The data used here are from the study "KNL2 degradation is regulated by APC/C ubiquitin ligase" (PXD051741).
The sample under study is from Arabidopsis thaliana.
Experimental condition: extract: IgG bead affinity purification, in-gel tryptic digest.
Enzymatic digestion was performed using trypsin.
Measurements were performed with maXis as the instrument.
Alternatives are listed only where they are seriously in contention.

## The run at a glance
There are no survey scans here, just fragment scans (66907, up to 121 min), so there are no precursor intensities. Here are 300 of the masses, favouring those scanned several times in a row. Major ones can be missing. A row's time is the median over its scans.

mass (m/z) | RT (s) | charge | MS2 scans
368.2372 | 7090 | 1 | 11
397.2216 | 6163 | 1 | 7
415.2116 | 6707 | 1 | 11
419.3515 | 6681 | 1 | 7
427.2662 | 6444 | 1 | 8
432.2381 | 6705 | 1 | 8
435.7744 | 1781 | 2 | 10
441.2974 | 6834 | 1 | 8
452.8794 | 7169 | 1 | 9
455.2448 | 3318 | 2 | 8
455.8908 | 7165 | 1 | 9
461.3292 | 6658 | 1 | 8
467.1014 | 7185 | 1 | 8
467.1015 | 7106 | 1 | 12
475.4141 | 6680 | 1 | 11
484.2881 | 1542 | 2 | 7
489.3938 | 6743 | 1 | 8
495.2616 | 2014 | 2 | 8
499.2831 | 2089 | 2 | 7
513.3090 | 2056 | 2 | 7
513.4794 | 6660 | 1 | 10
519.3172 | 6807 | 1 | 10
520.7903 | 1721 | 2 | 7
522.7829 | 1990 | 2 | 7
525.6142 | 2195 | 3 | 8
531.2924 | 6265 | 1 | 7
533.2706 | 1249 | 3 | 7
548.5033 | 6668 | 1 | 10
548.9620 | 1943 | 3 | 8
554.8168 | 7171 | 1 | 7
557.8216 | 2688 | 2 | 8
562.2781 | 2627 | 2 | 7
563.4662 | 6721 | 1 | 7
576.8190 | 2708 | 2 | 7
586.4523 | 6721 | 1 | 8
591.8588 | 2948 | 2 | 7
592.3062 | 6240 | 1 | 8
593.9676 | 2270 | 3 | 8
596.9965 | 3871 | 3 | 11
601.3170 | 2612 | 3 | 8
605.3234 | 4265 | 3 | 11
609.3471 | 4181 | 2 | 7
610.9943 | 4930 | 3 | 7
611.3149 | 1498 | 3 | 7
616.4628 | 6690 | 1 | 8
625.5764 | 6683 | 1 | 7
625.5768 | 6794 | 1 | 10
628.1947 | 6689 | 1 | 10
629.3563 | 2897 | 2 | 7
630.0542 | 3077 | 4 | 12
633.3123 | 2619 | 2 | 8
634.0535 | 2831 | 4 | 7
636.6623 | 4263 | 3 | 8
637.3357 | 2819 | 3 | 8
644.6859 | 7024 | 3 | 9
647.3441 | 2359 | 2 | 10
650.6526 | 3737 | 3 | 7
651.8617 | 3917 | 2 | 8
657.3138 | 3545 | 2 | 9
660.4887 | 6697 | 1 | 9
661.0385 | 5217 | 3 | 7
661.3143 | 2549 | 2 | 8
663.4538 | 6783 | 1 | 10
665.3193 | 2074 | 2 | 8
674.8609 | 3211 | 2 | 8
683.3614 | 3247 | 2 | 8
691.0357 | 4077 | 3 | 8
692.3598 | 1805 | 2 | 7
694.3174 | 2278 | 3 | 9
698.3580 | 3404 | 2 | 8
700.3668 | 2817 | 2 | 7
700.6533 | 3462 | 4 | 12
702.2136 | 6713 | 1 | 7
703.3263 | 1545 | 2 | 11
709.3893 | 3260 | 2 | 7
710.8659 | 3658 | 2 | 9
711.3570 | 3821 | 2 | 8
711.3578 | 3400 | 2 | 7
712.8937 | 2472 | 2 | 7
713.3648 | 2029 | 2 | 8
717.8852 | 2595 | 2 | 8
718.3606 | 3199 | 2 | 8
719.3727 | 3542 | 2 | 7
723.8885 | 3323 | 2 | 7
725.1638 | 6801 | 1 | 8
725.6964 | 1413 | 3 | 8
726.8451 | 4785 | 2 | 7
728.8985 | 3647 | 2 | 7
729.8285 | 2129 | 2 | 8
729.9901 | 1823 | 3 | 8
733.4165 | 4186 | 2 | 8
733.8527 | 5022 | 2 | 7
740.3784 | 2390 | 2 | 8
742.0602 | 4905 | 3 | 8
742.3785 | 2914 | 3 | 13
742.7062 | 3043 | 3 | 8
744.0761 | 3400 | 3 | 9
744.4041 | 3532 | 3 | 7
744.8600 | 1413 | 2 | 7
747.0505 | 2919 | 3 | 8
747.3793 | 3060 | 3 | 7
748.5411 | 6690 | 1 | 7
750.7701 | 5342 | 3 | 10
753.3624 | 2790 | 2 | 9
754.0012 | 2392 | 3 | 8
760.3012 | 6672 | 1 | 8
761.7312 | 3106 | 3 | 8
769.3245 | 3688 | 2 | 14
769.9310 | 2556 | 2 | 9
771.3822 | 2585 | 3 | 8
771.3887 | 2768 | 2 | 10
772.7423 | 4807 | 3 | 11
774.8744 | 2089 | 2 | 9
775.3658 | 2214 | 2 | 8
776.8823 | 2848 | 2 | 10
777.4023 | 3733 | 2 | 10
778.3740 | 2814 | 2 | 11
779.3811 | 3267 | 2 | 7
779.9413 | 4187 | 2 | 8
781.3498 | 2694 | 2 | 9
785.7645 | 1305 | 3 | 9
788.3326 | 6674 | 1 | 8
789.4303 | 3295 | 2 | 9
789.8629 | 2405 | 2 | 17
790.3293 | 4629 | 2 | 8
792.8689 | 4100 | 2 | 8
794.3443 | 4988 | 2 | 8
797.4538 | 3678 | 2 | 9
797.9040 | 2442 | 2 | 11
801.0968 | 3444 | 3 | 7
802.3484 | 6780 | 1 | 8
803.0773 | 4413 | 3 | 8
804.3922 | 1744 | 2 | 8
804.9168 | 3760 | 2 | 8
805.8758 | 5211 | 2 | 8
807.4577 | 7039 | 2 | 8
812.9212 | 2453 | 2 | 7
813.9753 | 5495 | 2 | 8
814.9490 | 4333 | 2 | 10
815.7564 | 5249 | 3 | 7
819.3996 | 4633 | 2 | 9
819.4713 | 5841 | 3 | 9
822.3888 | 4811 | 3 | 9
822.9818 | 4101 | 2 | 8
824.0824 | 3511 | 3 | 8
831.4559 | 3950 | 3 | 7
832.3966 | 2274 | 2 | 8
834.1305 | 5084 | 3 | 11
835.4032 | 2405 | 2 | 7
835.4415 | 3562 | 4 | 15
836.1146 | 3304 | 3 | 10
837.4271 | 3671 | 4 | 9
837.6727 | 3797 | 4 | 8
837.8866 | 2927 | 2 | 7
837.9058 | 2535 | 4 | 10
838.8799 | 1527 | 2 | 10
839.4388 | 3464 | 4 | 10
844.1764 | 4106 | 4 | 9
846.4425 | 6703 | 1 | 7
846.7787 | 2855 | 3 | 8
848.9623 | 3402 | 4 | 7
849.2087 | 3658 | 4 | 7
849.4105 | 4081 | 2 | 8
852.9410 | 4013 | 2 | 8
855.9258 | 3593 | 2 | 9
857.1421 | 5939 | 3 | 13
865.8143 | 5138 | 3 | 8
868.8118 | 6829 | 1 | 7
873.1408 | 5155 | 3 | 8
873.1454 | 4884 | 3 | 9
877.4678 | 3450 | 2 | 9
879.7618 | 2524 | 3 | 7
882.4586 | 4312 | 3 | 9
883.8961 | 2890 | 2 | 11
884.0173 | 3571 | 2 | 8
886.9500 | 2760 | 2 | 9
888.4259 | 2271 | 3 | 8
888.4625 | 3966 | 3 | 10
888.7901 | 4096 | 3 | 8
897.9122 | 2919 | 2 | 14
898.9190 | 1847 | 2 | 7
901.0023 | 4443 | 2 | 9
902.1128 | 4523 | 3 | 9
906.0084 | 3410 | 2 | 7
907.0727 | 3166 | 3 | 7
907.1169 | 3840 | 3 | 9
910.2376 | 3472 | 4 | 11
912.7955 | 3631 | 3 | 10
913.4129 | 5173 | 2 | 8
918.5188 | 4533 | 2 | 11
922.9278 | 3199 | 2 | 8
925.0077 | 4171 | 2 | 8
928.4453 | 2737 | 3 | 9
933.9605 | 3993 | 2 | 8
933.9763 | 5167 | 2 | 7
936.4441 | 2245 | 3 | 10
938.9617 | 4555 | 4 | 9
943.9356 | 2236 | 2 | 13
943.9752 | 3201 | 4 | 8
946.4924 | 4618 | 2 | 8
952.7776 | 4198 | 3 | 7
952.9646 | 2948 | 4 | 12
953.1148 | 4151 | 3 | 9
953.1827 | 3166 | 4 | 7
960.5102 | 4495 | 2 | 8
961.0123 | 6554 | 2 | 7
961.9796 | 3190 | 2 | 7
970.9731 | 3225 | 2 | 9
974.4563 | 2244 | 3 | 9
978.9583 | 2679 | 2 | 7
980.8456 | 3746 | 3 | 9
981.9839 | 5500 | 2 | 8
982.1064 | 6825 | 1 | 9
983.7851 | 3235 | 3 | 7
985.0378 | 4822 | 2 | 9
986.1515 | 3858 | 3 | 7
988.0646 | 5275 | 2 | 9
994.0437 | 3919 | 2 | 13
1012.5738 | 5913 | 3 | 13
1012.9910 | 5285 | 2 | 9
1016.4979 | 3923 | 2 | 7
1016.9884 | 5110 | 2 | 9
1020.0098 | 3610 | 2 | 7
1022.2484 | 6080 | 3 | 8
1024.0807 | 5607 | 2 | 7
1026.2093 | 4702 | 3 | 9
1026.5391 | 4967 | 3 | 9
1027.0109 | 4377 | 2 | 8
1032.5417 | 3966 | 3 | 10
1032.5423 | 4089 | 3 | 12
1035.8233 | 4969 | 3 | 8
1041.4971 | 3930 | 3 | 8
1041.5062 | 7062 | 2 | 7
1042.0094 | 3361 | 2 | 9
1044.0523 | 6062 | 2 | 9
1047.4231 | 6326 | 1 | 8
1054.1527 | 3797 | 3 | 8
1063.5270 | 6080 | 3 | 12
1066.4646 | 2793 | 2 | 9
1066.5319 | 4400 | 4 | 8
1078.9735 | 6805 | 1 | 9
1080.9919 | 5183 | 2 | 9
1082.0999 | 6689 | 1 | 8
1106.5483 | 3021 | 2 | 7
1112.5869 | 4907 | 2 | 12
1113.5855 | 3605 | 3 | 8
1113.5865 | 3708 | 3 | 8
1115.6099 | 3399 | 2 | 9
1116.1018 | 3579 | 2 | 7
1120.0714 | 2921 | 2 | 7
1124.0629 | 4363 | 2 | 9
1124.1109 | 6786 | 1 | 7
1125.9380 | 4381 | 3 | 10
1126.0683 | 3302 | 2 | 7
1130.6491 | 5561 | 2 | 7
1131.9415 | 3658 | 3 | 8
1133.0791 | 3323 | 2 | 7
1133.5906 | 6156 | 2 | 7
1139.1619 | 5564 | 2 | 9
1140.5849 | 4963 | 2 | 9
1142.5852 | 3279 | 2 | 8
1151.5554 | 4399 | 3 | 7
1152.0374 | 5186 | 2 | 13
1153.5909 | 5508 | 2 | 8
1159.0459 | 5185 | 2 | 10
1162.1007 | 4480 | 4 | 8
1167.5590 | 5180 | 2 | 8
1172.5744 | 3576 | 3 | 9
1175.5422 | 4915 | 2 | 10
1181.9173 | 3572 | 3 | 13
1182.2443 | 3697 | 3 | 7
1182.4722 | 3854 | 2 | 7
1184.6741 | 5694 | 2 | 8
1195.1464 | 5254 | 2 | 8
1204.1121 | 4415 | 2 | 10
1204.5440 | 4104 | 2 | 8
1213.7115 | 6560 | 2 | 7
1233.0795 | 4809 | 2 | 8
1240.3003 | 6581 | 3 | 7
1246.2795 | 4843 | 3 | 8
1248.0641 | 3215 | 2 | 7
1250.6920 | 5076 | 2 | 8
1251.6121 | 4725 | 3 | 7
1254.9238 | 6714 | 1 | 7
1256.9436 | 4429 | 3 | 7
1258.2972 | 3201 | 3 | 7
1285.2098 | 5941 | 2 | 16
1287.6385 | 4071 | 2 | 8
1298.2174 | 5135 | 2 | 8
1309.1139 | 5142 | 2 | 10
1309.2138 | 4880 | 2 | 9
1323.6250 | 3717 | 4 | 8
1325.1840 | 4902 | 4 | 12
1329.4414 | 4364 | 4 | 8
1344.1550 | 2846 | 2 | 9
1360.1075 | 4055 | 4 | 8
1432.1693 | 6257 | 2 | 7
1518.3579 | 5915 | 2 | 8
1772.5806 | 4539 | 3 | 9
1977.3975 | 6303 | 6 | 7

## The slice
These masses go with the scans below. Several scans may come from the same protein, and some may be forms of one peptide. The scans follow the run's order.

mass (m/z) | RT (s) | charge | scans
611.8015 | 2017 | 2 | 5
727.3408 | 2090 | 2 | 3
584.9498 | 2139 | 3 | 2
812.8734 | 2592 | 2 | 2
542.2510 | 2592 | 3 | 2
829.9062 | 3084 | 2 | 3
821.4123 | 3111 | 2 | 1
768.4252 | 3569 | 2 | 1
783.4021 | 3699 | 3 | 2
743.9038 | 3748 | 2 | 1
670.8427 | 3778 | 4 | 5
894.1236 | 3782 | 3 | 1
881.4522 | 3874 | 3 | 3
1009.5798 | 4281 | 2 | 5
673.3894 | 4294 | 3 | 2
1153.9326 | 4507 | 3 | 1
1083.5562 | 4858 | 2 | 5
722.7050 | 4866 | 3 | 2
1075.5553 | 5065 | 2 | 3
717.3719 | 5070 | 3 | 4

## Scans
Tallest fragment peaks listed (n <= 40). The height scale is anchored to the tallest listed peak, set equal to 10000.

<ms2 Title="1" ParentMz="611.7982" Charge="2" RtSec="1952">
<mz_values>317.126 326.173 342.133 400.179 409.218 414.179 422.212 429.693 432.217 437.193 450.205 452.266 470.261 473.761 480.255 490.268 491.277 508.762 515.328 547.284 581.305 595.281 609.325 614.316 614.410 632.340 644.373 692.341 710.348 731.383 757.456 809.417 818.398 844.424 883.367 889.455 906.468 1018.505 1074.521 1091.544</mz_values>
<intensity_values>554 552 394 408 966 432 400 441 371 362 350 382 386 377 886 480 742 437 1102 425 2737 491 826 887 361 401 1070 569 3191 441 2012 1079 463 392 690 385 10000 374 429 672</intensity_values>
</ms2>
Peptide call: MGQPVETAFSR
Posterior probability: 99%
Protein: DEAD-box ATP-dependent RNA helicase 22 (RH22, Q944S1)
What each peak is: {"b3": 317.126, "int PVE": 326.173, "y3": 409.218, "b4": 414.179, "y4": 480.255, "y9-H2O++": 508.762, "y5": 581.305, "y6-H2O": 692.341, "y6": 710.348, "y7": 809.417, "y8": 906.468, "y10-NH3": 1074.521, "y10": 1091.544}

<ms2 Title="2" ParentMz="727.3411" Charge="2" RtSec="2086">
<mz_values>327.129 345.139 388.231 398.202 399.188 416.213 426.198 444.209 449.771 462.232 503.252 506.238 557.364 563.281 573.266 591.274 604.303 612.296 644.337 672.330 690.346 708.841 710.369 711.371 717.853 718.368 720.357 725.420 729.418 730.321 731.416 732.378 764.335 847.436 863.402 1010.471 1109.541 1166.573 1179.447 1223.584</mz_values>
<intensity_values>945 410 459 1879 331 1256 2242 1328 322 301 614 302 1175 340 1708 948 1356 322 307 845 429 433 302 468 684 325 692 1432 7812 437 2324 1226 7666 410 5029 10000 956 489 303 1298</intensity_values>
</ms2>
Peptide call: ETGGVFVC[+57.0215]TDAAAR
Posterior probability: 99%
Protein: DEAD-box ATP-dependent RNA helicase 22 (RH22, Q944S1)
What each peak is: {"b4-H2O": 327.129, "b4": 345.139, "y4": 388.231, "a5": 416.213, "b5-H2O": 426.198, "b5": 444.209, "y5": 503.252, "a6": 563.281, "b6-H2O": 573.266, "b6": 591.274, "y6": 604.303, "y12++": 612.296, "b7-H2O": 672.330, "b7": 690.346, "y7": 764.335, "y8": 863.402, "y9": 1010.471, "y10": 1109.541, "y11": 1166.573, "y12": 1223.584}

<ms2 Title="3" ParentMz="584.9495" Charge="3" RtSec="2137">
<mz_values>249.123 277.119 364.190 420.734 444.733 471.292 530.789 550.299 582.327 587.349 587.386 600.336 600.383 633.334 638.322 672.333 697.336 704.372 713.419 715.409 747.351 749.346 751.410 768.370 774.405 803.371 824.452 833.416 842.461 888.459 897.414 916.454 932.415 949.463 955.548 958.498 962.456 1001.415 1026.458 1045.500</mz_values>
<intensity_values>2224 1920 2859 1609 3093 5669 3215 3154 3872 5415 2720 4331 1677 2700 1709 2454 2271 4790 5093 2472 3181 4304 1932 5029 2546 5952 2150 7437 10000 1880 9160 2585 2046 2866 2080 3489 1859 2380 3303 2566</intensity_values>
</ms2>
Peptide call: KGNDTFFADHTVSWK
Posterior probability: 60%
Protein: DEAD-box ATP-dependent RNA helicase 22 (RH22, Q944S1), if the peptide is right
What each peak is: -

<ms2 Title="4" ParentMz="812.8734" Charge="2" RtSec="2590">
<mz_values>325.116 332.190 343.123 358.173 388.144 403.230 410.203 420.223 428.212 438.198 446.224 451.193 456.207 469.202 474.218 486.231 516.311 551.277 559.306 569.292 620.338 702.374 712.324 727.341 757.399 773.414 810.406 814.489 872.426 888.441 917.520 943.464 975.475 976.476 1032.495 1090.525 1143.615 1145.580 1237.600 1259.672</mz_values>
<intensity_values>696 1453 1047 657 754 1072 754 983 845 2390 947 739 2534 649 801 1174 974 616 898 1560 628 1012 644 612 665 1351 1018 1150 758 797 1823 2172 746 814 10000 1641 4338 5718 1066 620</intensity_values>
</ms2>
Peptide call: GNDTFFADHTVSWK
Posterior probability: 99%
Protein: DEAD-box ATP-dependent RNA helicase 22 (RH22, Q944S1)
What each peak is: {"b4": 388.144, "y3": 420.223, "y5": 620.338, "y12++": 727.341, "y6": 757.399, "y7": 872.426, "y8": 943.464, "y9": 1090.525, "y10": 1237.600}

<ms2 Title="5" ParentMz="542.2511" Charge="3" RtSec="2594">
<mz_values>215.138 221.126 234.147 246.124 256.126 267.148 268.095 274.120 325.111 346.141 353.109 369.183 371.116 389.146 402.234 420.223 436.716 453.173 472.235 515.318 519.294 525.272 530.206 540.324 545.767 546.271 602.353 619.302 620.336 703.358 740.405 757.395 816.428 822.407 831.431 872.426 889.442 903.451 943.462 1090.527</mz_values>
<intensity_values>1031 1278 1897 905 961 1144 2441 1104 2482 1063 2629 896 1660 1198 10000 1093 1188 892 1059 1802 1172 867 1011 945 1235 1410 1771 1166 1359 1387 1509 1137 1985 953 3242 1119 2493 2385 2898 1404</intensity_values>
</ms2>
The same neutral mass as scan 4, in a different charge state and at about the same time. Recurring here: scan 4's y3, y5, y6, y7, y8 and y9.
Peptide call: GNDTFFADHTVSWK
Posterior probability: 99%
Protein: DEAD-box ATP-dependent RNA helicase 22 (RH22, Q944S1)
What each peak is: {"b4-NH3": 371.116, "y3": 420.223, "y7++": 436.716, "y8++": 472.235, "y4": 519.294, "y9++": 545.767, "y9++ isotope": 546.271, "y10++": 619.302, "y5": 620.336, "y6": 757.395, "y7": 872.426, "y8": 943.462, "y9": 1090.527}

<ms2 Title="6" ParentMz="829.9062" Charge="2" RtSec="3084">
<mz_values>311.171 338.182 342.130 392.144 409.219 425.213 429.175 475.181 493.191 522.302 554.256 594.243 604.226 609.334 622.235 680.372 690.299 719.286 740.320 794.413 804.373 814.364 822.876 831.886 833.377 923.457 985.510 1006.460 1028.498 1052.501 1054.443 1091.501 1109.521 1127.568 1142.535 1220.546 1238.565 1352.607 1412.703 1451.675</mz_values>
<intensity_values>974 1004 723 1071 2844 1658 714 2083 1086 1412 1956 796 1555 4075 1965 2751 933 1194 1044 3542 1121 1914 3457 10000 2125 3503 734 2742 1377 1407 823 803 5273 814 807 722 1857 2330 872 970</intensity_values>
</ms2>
Peptide call: M[+15.9949]VN[+0.9840]GLVDEDGNPLLR
Posterior probability: 60%
Protein: DEAD-box ATP-dependent RNA helicase 22 (RH22, Q944S1), if the peptide is right
What each peak is: {"y9": 1028.498, "y10": 1127.568, "y13": 1412.703}

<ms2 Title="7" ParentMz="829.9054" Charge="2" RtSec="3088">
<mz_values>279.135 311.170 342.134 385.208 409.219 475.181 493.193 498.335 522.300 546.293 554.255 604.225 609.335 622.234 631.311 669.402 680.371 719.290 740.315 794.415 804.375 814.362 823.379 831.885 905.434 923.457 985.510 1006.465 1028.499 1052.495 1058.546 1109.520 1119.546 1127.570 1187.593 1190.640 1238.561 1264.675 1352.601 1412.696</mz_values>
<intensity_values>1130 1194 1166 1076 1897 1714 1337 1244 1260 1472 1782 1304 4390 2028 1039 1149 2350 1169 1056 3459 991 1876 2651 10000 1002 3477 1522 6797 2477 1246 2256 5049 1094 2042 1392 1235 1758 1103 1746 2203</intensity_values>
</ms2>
Peptide call: M[+15.9949]VN[+0.9840]GLVDEDGNPLLR
Posterior probability: 80%
Protein: DEAD-box ATP-dependent RNA helicase 22 (RH22, Q944S1), if the peptide is right
What each peak is: {"y4": 498.335, "b6": 631.311, "y6": 669.402, "y9": 1028.499, "y10": 1127.570, "y13": 1412.696}

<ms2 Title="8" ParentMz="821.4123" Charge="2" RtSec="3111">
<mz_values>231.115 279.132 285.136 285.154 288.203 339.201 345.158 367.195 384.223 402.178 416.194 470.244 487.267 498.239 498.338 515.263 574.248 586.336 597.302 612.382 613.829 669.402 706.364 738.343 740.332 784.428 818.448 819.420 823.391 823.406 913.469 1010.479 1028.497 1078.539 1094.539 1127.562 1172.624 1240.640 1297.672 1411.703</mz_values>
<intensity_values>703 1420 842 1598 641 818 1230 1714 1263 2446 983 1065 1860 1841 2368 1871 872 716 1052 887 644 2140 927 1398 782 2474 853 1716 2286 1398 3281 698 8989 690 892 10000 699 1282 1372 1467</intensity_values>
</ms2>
Peptide call: MVNGLVDEDGNPLLR
Posterior probability: 90%
Protein: DEAD-box ATP-dependent RNA helicase 22 (RH22, Q944S1)
What each peak is: {"b2": 231.115, "int NGL": 285.154, "y2": 288.203, "b3": 345.158, "int VNGL": 384.223, "b4": 402.178, "a5": 487.267, "b5-NH3": 498.239, "y4": 498.338, "b5": 515.263, "b6-NH3": 597.302, "y5": 612.382, "y6": 669.402, "y13++": 706.364, "y7": 784.428, "y8": 913.469, "y9-H2O": 1010.479, "y9": 1028.497, "y10": 1127.562, "y11": 1240.640, "y12": 1297.672, "y13": 1411.703}

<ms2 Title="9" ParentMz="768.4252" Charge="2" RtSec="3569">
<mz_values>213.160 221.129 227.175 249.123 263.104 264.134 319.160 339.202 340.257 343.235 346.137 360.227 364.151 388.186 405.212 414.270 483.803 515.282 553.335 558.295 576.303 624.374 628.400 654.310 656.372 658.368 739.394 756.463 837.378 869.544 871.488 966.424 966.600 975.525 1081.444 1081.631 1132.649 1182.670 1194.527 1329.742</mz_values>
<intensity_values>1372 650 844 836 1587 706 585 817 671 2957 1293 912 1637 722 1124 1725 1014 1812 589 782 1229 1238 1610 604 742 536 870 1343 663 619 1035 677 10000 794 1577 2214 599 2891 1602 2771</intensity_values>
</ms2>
Peptide call: unassigned

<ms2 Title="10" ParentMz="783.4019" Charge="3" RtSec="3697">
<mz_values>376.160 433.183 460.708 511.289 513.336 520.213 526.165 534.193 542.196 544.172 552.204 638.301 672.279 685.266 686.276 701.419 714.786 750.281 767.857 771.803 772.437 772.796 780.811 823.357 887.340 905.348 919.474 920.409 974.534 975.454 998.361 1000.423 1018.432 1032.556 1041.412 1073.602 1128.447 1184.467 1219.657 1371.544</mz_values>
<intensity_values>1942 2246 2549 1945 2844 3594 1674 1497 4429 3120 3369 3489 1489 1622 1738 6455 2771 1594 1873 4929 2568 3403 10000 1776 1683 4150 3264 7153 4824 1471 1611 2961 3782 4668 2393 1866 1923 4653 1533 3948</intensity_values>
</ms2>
Peptide call: DSGFDRPSLTQAVC[+57.0215]IPSILSGK
Posterior probability: 60%
Protein: DEAD-box ATP-dependent RNA helicase 22 (RH22, Q944S1), if the peptide is right
What each peak is: {"b12++": 638.301, "y7": 701.419, "b14++": 767.857, "y9": 974.534, "b9": 975.454, "y10": 1073.602}

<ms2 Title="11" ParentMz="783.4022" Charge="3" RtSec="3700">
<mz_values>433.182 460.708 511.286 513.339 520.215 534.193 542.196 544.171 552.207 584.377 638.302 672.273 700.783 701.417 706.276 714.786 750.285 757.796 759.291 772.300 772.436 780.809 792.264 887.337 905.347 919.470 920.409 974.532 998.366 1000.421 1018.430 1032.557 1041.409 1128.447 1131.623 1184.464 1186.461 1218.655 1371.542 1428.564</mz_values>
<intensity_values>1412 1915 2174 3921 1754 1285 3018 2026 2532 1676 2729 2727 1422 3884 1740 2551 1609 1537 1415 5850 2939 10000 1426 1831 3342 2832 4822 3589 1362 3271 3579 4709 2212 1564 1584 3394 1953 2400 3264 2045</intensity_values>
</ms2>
Peptide call: DSGFDRPSLTQAVC[+57.0215]IPSILSGK
Posterior probability: 60%
Protein: DEAD-box ATP-dependent RNA helicase 22 (RH22, Q944S1), if the peptide is right
What each peak is: {"b12++": 638.302, "y7": 701.417, "y9": 974.532}

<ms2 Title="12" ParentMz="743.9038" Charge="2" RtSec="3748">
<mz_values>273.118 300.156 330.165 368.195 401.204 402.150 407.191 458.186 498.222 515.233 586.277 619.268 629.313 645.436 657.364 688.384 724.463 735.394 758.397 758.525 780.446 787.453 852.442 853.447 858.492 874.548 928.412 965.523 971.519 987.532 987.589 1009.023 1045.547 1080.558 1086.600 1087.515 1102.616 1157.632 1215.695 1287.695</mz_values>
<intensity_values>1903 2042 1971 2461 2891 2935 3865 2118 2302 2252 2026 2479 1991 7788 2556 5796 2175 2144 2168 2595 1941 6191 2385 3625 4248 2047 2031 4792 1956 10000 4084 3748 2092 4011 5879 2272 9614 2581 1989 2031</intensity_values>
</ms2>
Peptide call: TVEAVEAVADILEK
Posterior probability: 90%
Protein: DEAD-box ATP-dependent RNA helicase 22 (RH22, Q944S1)
What each peak is: {"int VEA": 300.156, "b3": 330.165, "b4": 401.204, "b6": 629.313, "y6": 688.384, "p-NH3++": 735.394, "y7": 787.453, "b9-H2O": 852.442, "y8": 858.492, "y9": 987.532, "b11-H2O": 1080.558, "y10": 1086.600, "y11": 1157.632}

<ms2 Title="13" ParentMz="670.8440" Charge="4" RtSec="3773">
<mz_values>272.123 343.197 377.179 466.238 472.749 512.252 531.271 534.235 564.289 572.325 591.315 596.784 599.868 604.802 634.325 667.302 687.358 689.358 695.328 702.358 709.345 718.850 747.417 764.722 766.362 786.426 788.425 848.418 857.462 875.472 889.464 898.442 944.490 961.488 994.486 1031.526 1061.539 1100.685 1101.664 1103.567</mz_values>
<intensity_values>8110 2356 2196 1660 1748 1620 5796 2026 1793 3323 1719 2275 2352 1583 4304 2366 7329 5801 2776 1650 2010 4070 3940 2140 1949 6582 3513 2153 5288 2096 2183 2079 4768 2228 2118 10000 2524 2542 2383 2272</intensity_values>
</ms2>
Peptide call: GVDVPNVSHVIQADFASSAVDFLHR
Posterior probability: 90%
Protein: DEAD-box ATP-dependent RNA helicase 22 (RH22, Q944S1)
What each peak is: {"b3": 272.123, "y8++": 472.749, "y4": 572.325, "int PNVSHV": 634.325, "y5": 687.358, "y13-H2O++": 709.345, "y6": 786.426, "y7": 857.462, "y8": 944.490, "y9": 1031.526}

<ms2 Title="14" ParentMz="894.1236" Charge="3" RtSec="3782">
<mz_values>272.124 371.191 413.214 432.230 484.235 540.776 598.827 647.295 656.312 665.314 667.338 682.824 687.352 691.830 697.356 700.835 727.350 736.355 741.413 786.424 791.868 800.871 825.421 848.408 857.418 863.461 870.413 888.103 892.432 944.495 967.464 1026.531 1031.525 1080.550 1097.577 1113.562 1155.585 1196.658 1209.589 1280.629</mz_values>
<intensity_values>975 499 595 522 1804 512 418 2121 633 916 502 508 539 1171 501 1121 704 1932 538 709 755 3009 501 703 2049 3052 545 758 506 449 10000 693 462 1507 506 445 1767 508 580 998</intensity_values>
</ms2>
Same neutral mass as scan 13, at another charge and at about the same time. Recurring here: scan 13's b3, y5, y6, y8 and y9.
Peptide call: GVDVPNVSHVIQADFASSAVDFLHR
Posterior probability: 90%
Protein: DEAD-box ATP-dependent RNA helicase 22 (RH22, Q944S1)
What each peak is: {"b3": 272.124, "b4": 371.191, "y12++": 682.824, "y5": 687.352, "y6": 786.424, "b16++": 825.421, "y8": 944.495, "y9": 1031.525, "y21++": 1155.585}

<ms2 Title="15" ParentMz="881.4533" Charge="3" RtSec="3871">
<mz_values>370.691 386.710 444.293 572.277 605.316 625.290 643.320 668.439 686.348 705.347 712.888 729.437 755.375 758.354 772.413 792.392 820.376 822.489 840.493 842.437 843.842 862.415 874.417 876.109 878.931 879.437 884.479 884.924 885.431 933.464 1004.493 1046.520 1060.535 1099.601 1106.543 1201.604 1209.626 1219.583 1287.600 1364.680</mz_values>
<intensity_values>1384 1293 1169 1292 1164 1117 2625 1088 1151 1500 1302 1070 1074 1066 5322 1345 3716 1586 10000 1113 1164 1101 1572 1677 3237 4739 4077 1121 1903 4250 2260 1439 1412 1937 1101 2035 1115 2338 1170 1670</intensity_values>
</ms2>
Peptide call: THGYLAPIIDQLTNTALDSEVTNR
Posterior probability: 90%
Protein: DEAD-box ATP-dependent RNA helicase 22 (RH22, Q944S1)
What each peak is: {"b7++": 370.691, "b5": 572.277, "b11++": 605.316, "b6": 643.320, "y6": 705.347, "y7": 820.376, "y8": 933.464, "y9": 1004.493, "y11-H2O": 1201.604, "b11": 1209.626, "y11": 1219.583}

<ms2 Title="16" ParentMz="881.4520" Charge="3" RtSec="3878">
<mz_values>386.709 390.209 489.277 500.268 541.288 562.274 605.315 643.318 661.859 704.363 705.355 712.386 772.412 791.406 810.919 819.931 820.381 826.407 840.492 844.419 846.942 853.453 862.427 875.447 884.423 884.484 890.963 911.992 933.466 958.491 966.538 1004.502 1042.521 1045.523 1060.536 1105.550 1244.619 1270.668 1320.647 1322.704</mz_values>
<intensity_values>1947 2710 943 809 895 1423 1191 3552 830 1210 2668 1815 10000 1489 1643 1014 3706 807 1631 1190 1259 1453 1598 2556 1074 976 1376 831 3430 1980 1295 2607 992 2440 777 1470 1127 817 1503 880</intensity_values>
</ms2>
Same precursor as scan 15 and at about the same time. Shared peaks include that scan's b6, b11++, y6, y7, y8 and y9.
Peptide call: THGYLAPIIDQLTNTALDSEVTNR
Posterior probability: 99%
Protein: DEAD-box ATP-dependent RNA helicase 22 (RH22, Q944S1)
What each peak is: {"y3": 390.209, "y4": 489.277, "b10++": 541.288, "b11++": 605.315, "b6": 643.318, "b12++": 661.859, "y6": 705.355, "b13++": 712.386, "b15-H2O++": 810.919, "b15++": 819.931, "y7": 820.381, "b16-NH3++": 846.942, "b8": 853.453, "p-H2O+++": 875.447, "b17++": 911.992, "y8": 933.466, "b9": 966.538, "y9": 1004.502, "y10": 1105.550, "y12": 1320.647, "b12": 1322.704}

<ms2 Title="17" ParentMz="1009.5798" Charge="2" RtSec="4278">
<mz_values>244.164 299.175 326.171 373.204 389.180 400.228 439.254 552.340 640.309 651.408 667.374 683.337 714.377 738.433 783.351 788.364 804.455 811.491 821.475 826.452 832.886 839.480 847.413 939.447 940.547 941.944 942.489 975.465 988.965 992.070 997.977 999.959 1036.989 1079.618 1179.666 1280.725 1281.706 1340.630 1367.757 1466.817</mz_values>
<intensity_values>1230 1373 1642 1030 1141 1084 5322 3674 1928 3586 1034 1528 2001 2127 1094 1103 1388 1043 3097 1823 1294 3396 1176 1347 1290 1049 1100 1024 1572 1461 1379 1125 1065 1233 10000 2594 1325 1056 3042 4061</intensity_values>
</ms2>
Peptide call: LPDIIVSTPAALLNNIEPK
Posterior probability: 98%
Protein: DEAD-box ATP-dependent RNA helicase 22 (RH22, Q944S1)
What each peak is: {"y2": 244.164, "b3": 326.171, "y3": 373.204, "b4": 439.254, "b5": 552.340, "b6": 651.408, "y6": 714.377, "b7": 738.433, "a8": 811.491, "b8-H2O": 821.475, "b8": 839.480, "y8": 940.547, "y11": 1179.666, "y12": 1280.725, "y13": 1367.757, "y14": 1466.817}

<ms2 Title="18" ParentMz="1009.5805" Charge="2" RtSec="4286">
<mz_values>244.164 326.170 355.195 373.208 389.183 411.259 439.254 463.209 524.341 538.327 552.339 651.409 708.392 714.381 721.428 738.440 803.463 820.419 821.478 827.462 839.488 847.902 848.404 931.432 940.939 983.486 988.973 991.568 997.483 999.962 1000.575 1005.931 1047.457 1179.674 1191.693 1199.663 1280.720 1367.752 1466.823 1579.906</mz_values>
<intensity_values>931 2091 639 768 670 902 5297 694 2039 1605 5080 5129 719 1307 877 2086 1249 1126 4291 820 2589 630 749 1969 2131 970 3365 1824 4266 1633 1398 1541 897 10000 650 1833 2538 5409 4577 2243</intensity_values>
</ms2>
The same precursor as scan 17 and at about the same time. The peaks in common include scan 17's b8, y2, y3, y6, y11, y12, y13 and y14.
Peptide call: LPDIIVSTPAALLNNIEPK
Posterior probability: 98%
Protein: DEAD-box ATP-dependent RNA helicase 22 (RH22, Q944S1)
What each peak is: {"y2": 244.164, "b3": 326.170, "y3-H2O": 355.195, "y3": 373.208, "a4": 411.259, "b4": 439.254, "a5": 524.341, "int PDIIV": 538.327, "b5": 552.339, "b6": 651.409, "y6": 714.381, "b7": 738.440, "b8-H2O": 821.478, "y7": 827.462, "b8": 839.488, "p-H2O++": 1000.575, "y11": 1179.674, "b12": 1191.693, "y12": 1280.720, "y13": 1367.752, "y14": 1466.823, "y15": 1579.906}

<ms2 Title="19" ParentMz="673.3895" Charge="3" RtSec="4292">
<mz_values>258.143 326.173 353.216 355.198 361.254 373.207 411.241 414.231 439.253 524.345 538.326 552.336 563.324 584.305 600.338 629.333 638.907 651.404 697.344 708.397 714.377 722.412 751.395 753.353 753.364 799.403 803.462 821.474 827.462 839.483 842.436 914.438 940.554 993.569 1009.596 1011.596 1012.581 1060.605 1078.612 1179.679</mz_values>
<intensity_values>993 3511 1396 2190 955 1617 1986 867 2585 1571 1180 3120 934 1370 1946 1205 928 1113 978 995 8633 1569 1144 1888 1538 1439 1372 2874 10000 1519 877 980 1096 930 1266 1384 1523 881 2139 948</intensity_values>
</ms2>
Same neutral mass as scan 18, in a different charge state and at about the same time. The peaks in common include that scan's b4, b5, b6, b8, y3, y6, y7 and y11.
Peptide call: LPDIIVSTPAALLNNIEPK
Posterior probability: 99%
Protein: DEAD-box ATP-dependent RNA helicase 22 (RH22, Q944S1)
What each peak is: {"b3": 326.173, "int PAAL": 353.216, "y3-H2O": 355.198, "y3": 373.207, "y7++": 414.231, "b4": 439.253, "a5": 524.345, "int PDIIV": 538.326, "b5": 552.336, "y5": 600.338, "b6": 651.404, "y6-NH3": 697.344, "y6": 714.377, "b8-H2O": 821.474, "y7": 827.462, "b8": 839.483, "y8": 940.554, "y9-H2O": 993.569, "y9": 1011.596, "b11-H2O": 1060.605, "b11": 1078.612, "y11": 1179.679}

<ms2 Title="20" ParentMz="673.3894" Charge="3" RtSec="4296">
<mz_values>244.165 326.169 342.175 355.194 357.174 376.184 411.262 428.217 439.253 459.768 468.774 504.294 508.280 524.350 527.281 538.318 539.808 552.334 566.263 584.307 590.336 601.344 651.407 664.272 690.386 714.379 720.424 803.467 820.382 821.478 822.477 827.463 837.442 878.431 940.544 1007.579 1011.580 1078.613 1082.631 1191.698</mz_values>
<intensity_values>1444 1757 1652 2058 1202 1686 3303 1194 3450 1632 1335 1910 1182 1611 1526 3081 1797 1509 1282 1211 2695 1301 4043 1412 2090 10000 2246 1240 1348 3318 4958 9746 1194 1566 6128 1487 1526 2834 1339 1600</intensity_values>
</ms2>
The same neutral mass as scan 18, in a different charge state and at about the same time. The peaks in common include that scan's b3, b4, b5, b6, b12, y2, y6 and y7.
Peptide call: LPDIIVSTPAALLNNIEPK
Posterior probability: 95%
Protein: DEAD-box ATP-dependent RNA helicase 22 (RH22, Q944S1)
What each peak is: {"y2": 244.165, "b3": 326.169, "int LNN": 342.175, "y3-H2O": 355.194, "int NIE": 357.174, "a4": 411.262, "b4": 439.253, "b5": 552.334, "y11++": 590.336, "b6": 651.407, "y6": 714.379, "b7-H2O": 720.424, "b8-H2O": 821.478, "y7": 827.463, "y8": 940.544, "b10": 1007.579, "y9": 1011.580, "b11": 1078.613, "y10": 1082.631, "b12": 1191.698}

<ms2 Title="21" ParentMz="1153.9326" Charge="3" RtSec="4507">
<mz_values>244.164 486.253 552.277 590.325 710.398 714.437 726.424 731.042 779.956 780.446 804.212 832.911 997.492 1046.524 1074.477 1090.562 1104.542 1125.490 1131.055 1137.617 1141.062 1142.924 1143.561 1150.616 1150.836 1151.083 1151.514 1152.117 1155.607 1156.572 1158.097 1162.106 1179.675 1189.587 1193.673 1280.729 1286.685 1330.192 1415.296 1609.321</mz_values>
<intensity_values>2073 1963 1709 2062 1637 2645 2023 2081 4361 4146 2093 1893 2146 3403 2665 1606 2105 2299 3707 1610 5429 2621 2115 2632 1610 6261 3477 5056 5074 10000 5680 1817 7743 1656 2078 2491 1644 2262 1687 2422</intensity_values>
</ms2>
Compared with scan 18, the neutral mass is about 1441.63 Da heavier. The peaks in common include scan 18's y2, y11 and y12.
Peptide call: VEAVC[+57.0215]GSQGWPDRLPDIIVSTPAALLNNIEPK
Posterior probability: 60%
Protein: DEAD-box ATP-dependent RNA helicase 22 (RH22, Q944S1), if the peptide is right
What each peak is: {"y2": 244.164, "b18++": 997.492, "b10": 1074.477, "b20++": 1090.562, "b21++": 1141.062, "y11": 1179.675, "b22++": 1189.587, "y22++": 1193.673, "y12": 1280.729, "y23++": 1286.685}

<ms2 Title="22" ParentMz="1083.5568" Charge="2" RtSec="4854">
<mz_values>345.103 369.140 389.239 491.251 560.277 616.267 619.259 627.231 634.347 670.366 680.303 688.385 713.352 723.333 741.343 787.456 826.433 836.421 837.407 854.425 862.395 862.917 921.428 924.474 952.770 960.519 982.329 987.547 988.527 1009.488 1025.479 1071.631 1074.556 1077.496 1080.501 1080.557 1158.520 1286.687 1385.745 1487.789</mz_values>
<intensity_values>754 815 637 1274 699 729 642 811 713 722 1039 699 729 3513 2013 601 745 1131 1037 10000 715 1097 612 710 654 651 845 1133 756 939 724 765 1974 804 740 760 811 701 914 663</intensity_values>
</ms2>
Relative to scan 12, the neutral mass is about 679.31 Da heavier. Shared peaks include that scan's y6, y7 and y9. Moved by the same mass: that scan's b4 to 1080.501 (b10 here).
Peptide call: TM[+15.9949]VFANTVEAVEAVADILEK
Posterior probability: 90%
Protein: DEAD-box ATP-dependent RNA helicase 22 (RH22, Q944S1)
What each peak is: {"y3": 389.239, "y6-H2O": 670.366, "b6": 680.303, "y6": 688.385, "y7": 787.456, "y9": 987.547, "p-H2O++": 1074.556, "b10": 1080.501, "y12": 1286.687, "y13": 1385.745}

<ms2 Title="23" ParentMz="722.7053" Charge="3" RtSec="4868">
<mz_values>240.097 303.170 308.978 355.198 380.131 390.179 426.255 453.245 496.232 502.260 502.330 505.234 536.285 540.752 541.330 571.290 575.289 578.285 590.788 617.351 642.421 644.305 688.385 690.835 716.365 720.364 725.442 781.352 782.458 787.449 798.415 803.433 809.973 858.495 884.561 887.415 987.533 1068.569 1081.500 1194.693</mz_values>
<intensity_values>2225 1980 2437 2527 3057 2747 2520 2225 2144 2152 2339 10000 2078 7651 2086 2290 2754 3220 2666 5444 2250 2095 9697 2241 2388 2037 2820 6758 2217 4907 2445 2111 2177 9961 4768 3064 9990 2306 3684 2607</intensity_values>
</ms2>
The same neutral mass as scan 22, at another charge and at about the same time. Shared peaks include scan 22's y6, y7 and y9.
Peptide call: TM[+15.9949]VFANTVEAVEAVADILEK
Posterior probability: 90%
Protein: DEAD-box ATP-dependent RNA helicase 22 (RH22, Q944S1)
What each peak is: {"y4": 502.330, "y5": 617.351, "y6": 688.385, "b7": 781.352, "y7": 787.449, "y8": 858.495, "y9": 987.533}

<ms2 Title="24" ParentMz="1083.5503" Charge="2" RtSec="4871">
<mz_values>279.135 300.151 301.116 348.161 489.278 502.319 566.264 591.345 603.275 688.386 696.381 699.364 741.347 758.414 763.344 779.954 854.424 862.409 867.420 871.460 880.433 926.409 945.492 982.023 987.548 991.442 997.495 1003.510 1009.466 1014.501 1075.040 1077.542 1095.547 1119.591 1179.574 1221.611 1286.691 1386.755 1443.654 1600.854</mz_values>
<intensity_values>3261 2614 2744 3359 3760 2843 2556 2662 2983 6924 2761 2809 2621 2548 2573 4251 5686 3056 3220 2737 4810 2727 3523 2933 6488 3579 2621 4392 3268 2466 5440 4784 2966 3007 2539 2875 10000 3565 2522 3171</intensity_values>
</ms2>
Same neutral mass as scan 23, in a different charge state and at about the same time. Recurring here: that scan's y4, y6 and y9.
Peptide call: TM[+15.9949]VFANTVEAVEAVADILEK
Posterior probability: 90%
Protein: DEAD-box ATP-dependent RNA helicase 22 (RH22, Q944S1)
What each peak is: {"b3": 348.161, "y4": 502.319, "b5": 566.264, "y6": 688.386, "b7-H2O": 763.344, "b8-H2O": 862.409, "b8": 880.433, "y9": 987.548, "b9-H2O": 991.442, "b9": 1009.466, "p-NH3++": 1075.040, "b11": 1179.574, "y12": 1286.691, "y15": 1600.854}

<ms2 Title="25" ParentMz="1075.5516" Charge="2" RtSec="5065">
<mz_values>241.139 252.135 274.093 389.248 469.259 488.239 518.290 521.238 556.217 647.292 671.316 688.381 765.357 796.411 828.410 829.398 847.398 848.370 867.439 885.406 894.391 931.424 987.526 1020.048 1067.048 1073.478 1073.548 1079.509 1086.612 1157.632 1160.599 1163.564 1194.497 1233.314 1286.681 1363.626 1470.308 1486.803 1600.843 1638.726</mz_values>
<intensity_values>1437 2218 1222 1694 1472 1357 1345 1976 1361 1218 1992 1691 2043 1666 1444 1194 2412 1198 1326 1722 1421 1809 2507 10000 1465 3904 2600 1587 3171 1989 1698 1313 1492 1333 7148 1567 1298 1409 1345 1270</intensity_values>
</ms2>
Relative to scan 24, the neutral mass is about 16.00 Da lighter. The peaks in common include scan 24's y6, y9, y12 and y15. Moved by the same mass: that scan's b11 to 1163.564.
Peptide call: TMVFANTVEAVEAVADILEK
Posterior probability: 90%
Protein: DEAD-box ATP-dependent RNA helicase 22 (RH22, Q944S1)
What each peak is: {"b6-NH3": 647.292, "y6": 688.381, "b7": 765.357, "b8-NH3": 847.398, "y9": 987.526, "p-NH3++": 1067.048, "y10": 1086.612, "y11": 1157.632, "b11": 1163.564, "y12": 1286.681, "y14": 1486.803, "y15": 1600.843}

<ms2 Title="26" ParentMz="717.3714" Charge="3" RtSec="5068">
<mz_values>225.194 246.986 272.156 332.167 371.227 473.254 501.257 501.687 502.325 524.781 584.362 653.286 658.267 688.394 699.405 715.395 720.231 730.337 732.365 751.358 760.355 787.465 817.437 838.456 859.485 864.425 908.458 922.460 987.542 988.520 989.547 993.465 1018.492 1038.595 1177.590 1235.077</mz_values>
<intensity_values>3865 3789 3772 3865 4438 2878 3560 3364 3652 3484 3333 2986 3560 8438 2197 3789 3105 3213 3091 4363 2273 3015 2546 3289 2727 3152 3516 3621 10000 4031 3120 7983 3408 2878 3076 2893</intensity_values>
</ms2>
Compared with scan 24, this peptide measures about 15.99 Da lighter. Recurring here: scan 24's y4, y6 and y9. Shifted by that mass: scan 24's b3 to 332.167, b8 to 864.425, b9 to 993.465.
Peptide call: TMVFANTVEAVEAVADILEK
Posterior probability: 90%
Protein: DEAD-box ATP-dependent RNA helicase 22 (RH22, Q944S1)
What each peak is: {"b3": 332.167, "y3-H2O": 371.227, "y4": 502.325, "y6": 688.394, "y7": 787.465, "b8": 864.425, "y9": 987.542, "b9": 993.465}

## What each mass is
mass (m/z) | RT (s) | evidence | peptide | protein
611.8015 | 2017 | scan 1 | MGQPVETAFSR | RH22
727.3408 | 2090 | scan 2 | ETGGVFVC[+57.0215]TDAAAR | RH22
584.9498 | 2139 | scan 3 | KGNDTFFADHTVSWK (uncertain) | RH22, if the peptide is right
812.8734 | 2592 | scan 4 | GNDTFFADHTVSWK | RH22
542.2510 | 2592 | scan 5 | GNDTFFADHTVSWK | RH22
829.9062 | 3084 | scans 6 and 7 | M[+15.9949]VN[+0.9840]GLVDEDGNPLLR (uncertain) | RH22, if the peptide is right
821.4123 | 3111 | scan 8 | MVNGLVDEDGNPLLR | RH22
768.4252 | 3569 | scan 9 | no label | -
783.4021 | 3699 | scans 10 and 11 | DSGFDRPSLTQAVC[+57.0215]IPSILSGK (uncertain) | RH22, if the peptide is right
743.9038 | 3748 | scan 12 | TVEAVEAVADILEK | RH22
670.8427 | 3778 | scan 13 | GVDVPNVSHVIQADFASSAVDFLHR | RH22
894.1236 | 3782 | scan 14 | GVDVPNVSHVIQADFASSAVDFLHR | RH22
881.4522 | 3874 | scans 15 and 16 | THGYLAPIIDQLTNTALDSEVTNR | RH22
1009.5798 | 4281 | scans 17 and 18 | LPDIIVSTPAALLNNIEPK | RH22
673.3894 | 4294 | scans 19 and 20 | LPDIIVSTPAALLNNIEPK | RH22
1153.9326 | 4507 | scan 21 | VEAVC[+57.0215]GSQGWPDRLPDIIVSTPAALLNNIEPK (uncertain) | RH22, if the peptide is right
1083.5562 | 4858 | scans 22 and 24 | TM[+15.9949]VFANTVEAVEAVADILEK | RH22
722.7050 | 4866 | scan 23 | TM[+15.9949]VFANTVEAVEAVADILEK | RH22
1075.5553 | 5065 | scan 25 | TMVFANTVEAVEAVADILEK | RH22
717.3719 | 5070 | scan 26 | TMVFANTVEAVEAVADILEK | RH22

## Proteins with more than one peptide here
- Scans 1, 2, 4, 5, 8, 12, 13, 14, 15, 16, 17, 18, 19, 20, 22, 23, 24, 25 and 26: 9 peptides of DEAD-box ATP-dependent RNA helicase 22 (RH22, Q944S1). These scans cover residues 70-83, 131-154, 181-195, 209-227, 427-446, 472-510 and 544-554 of its 581 residues. Scans 3, 6, 7, 10, 11 and 21 may belong here too.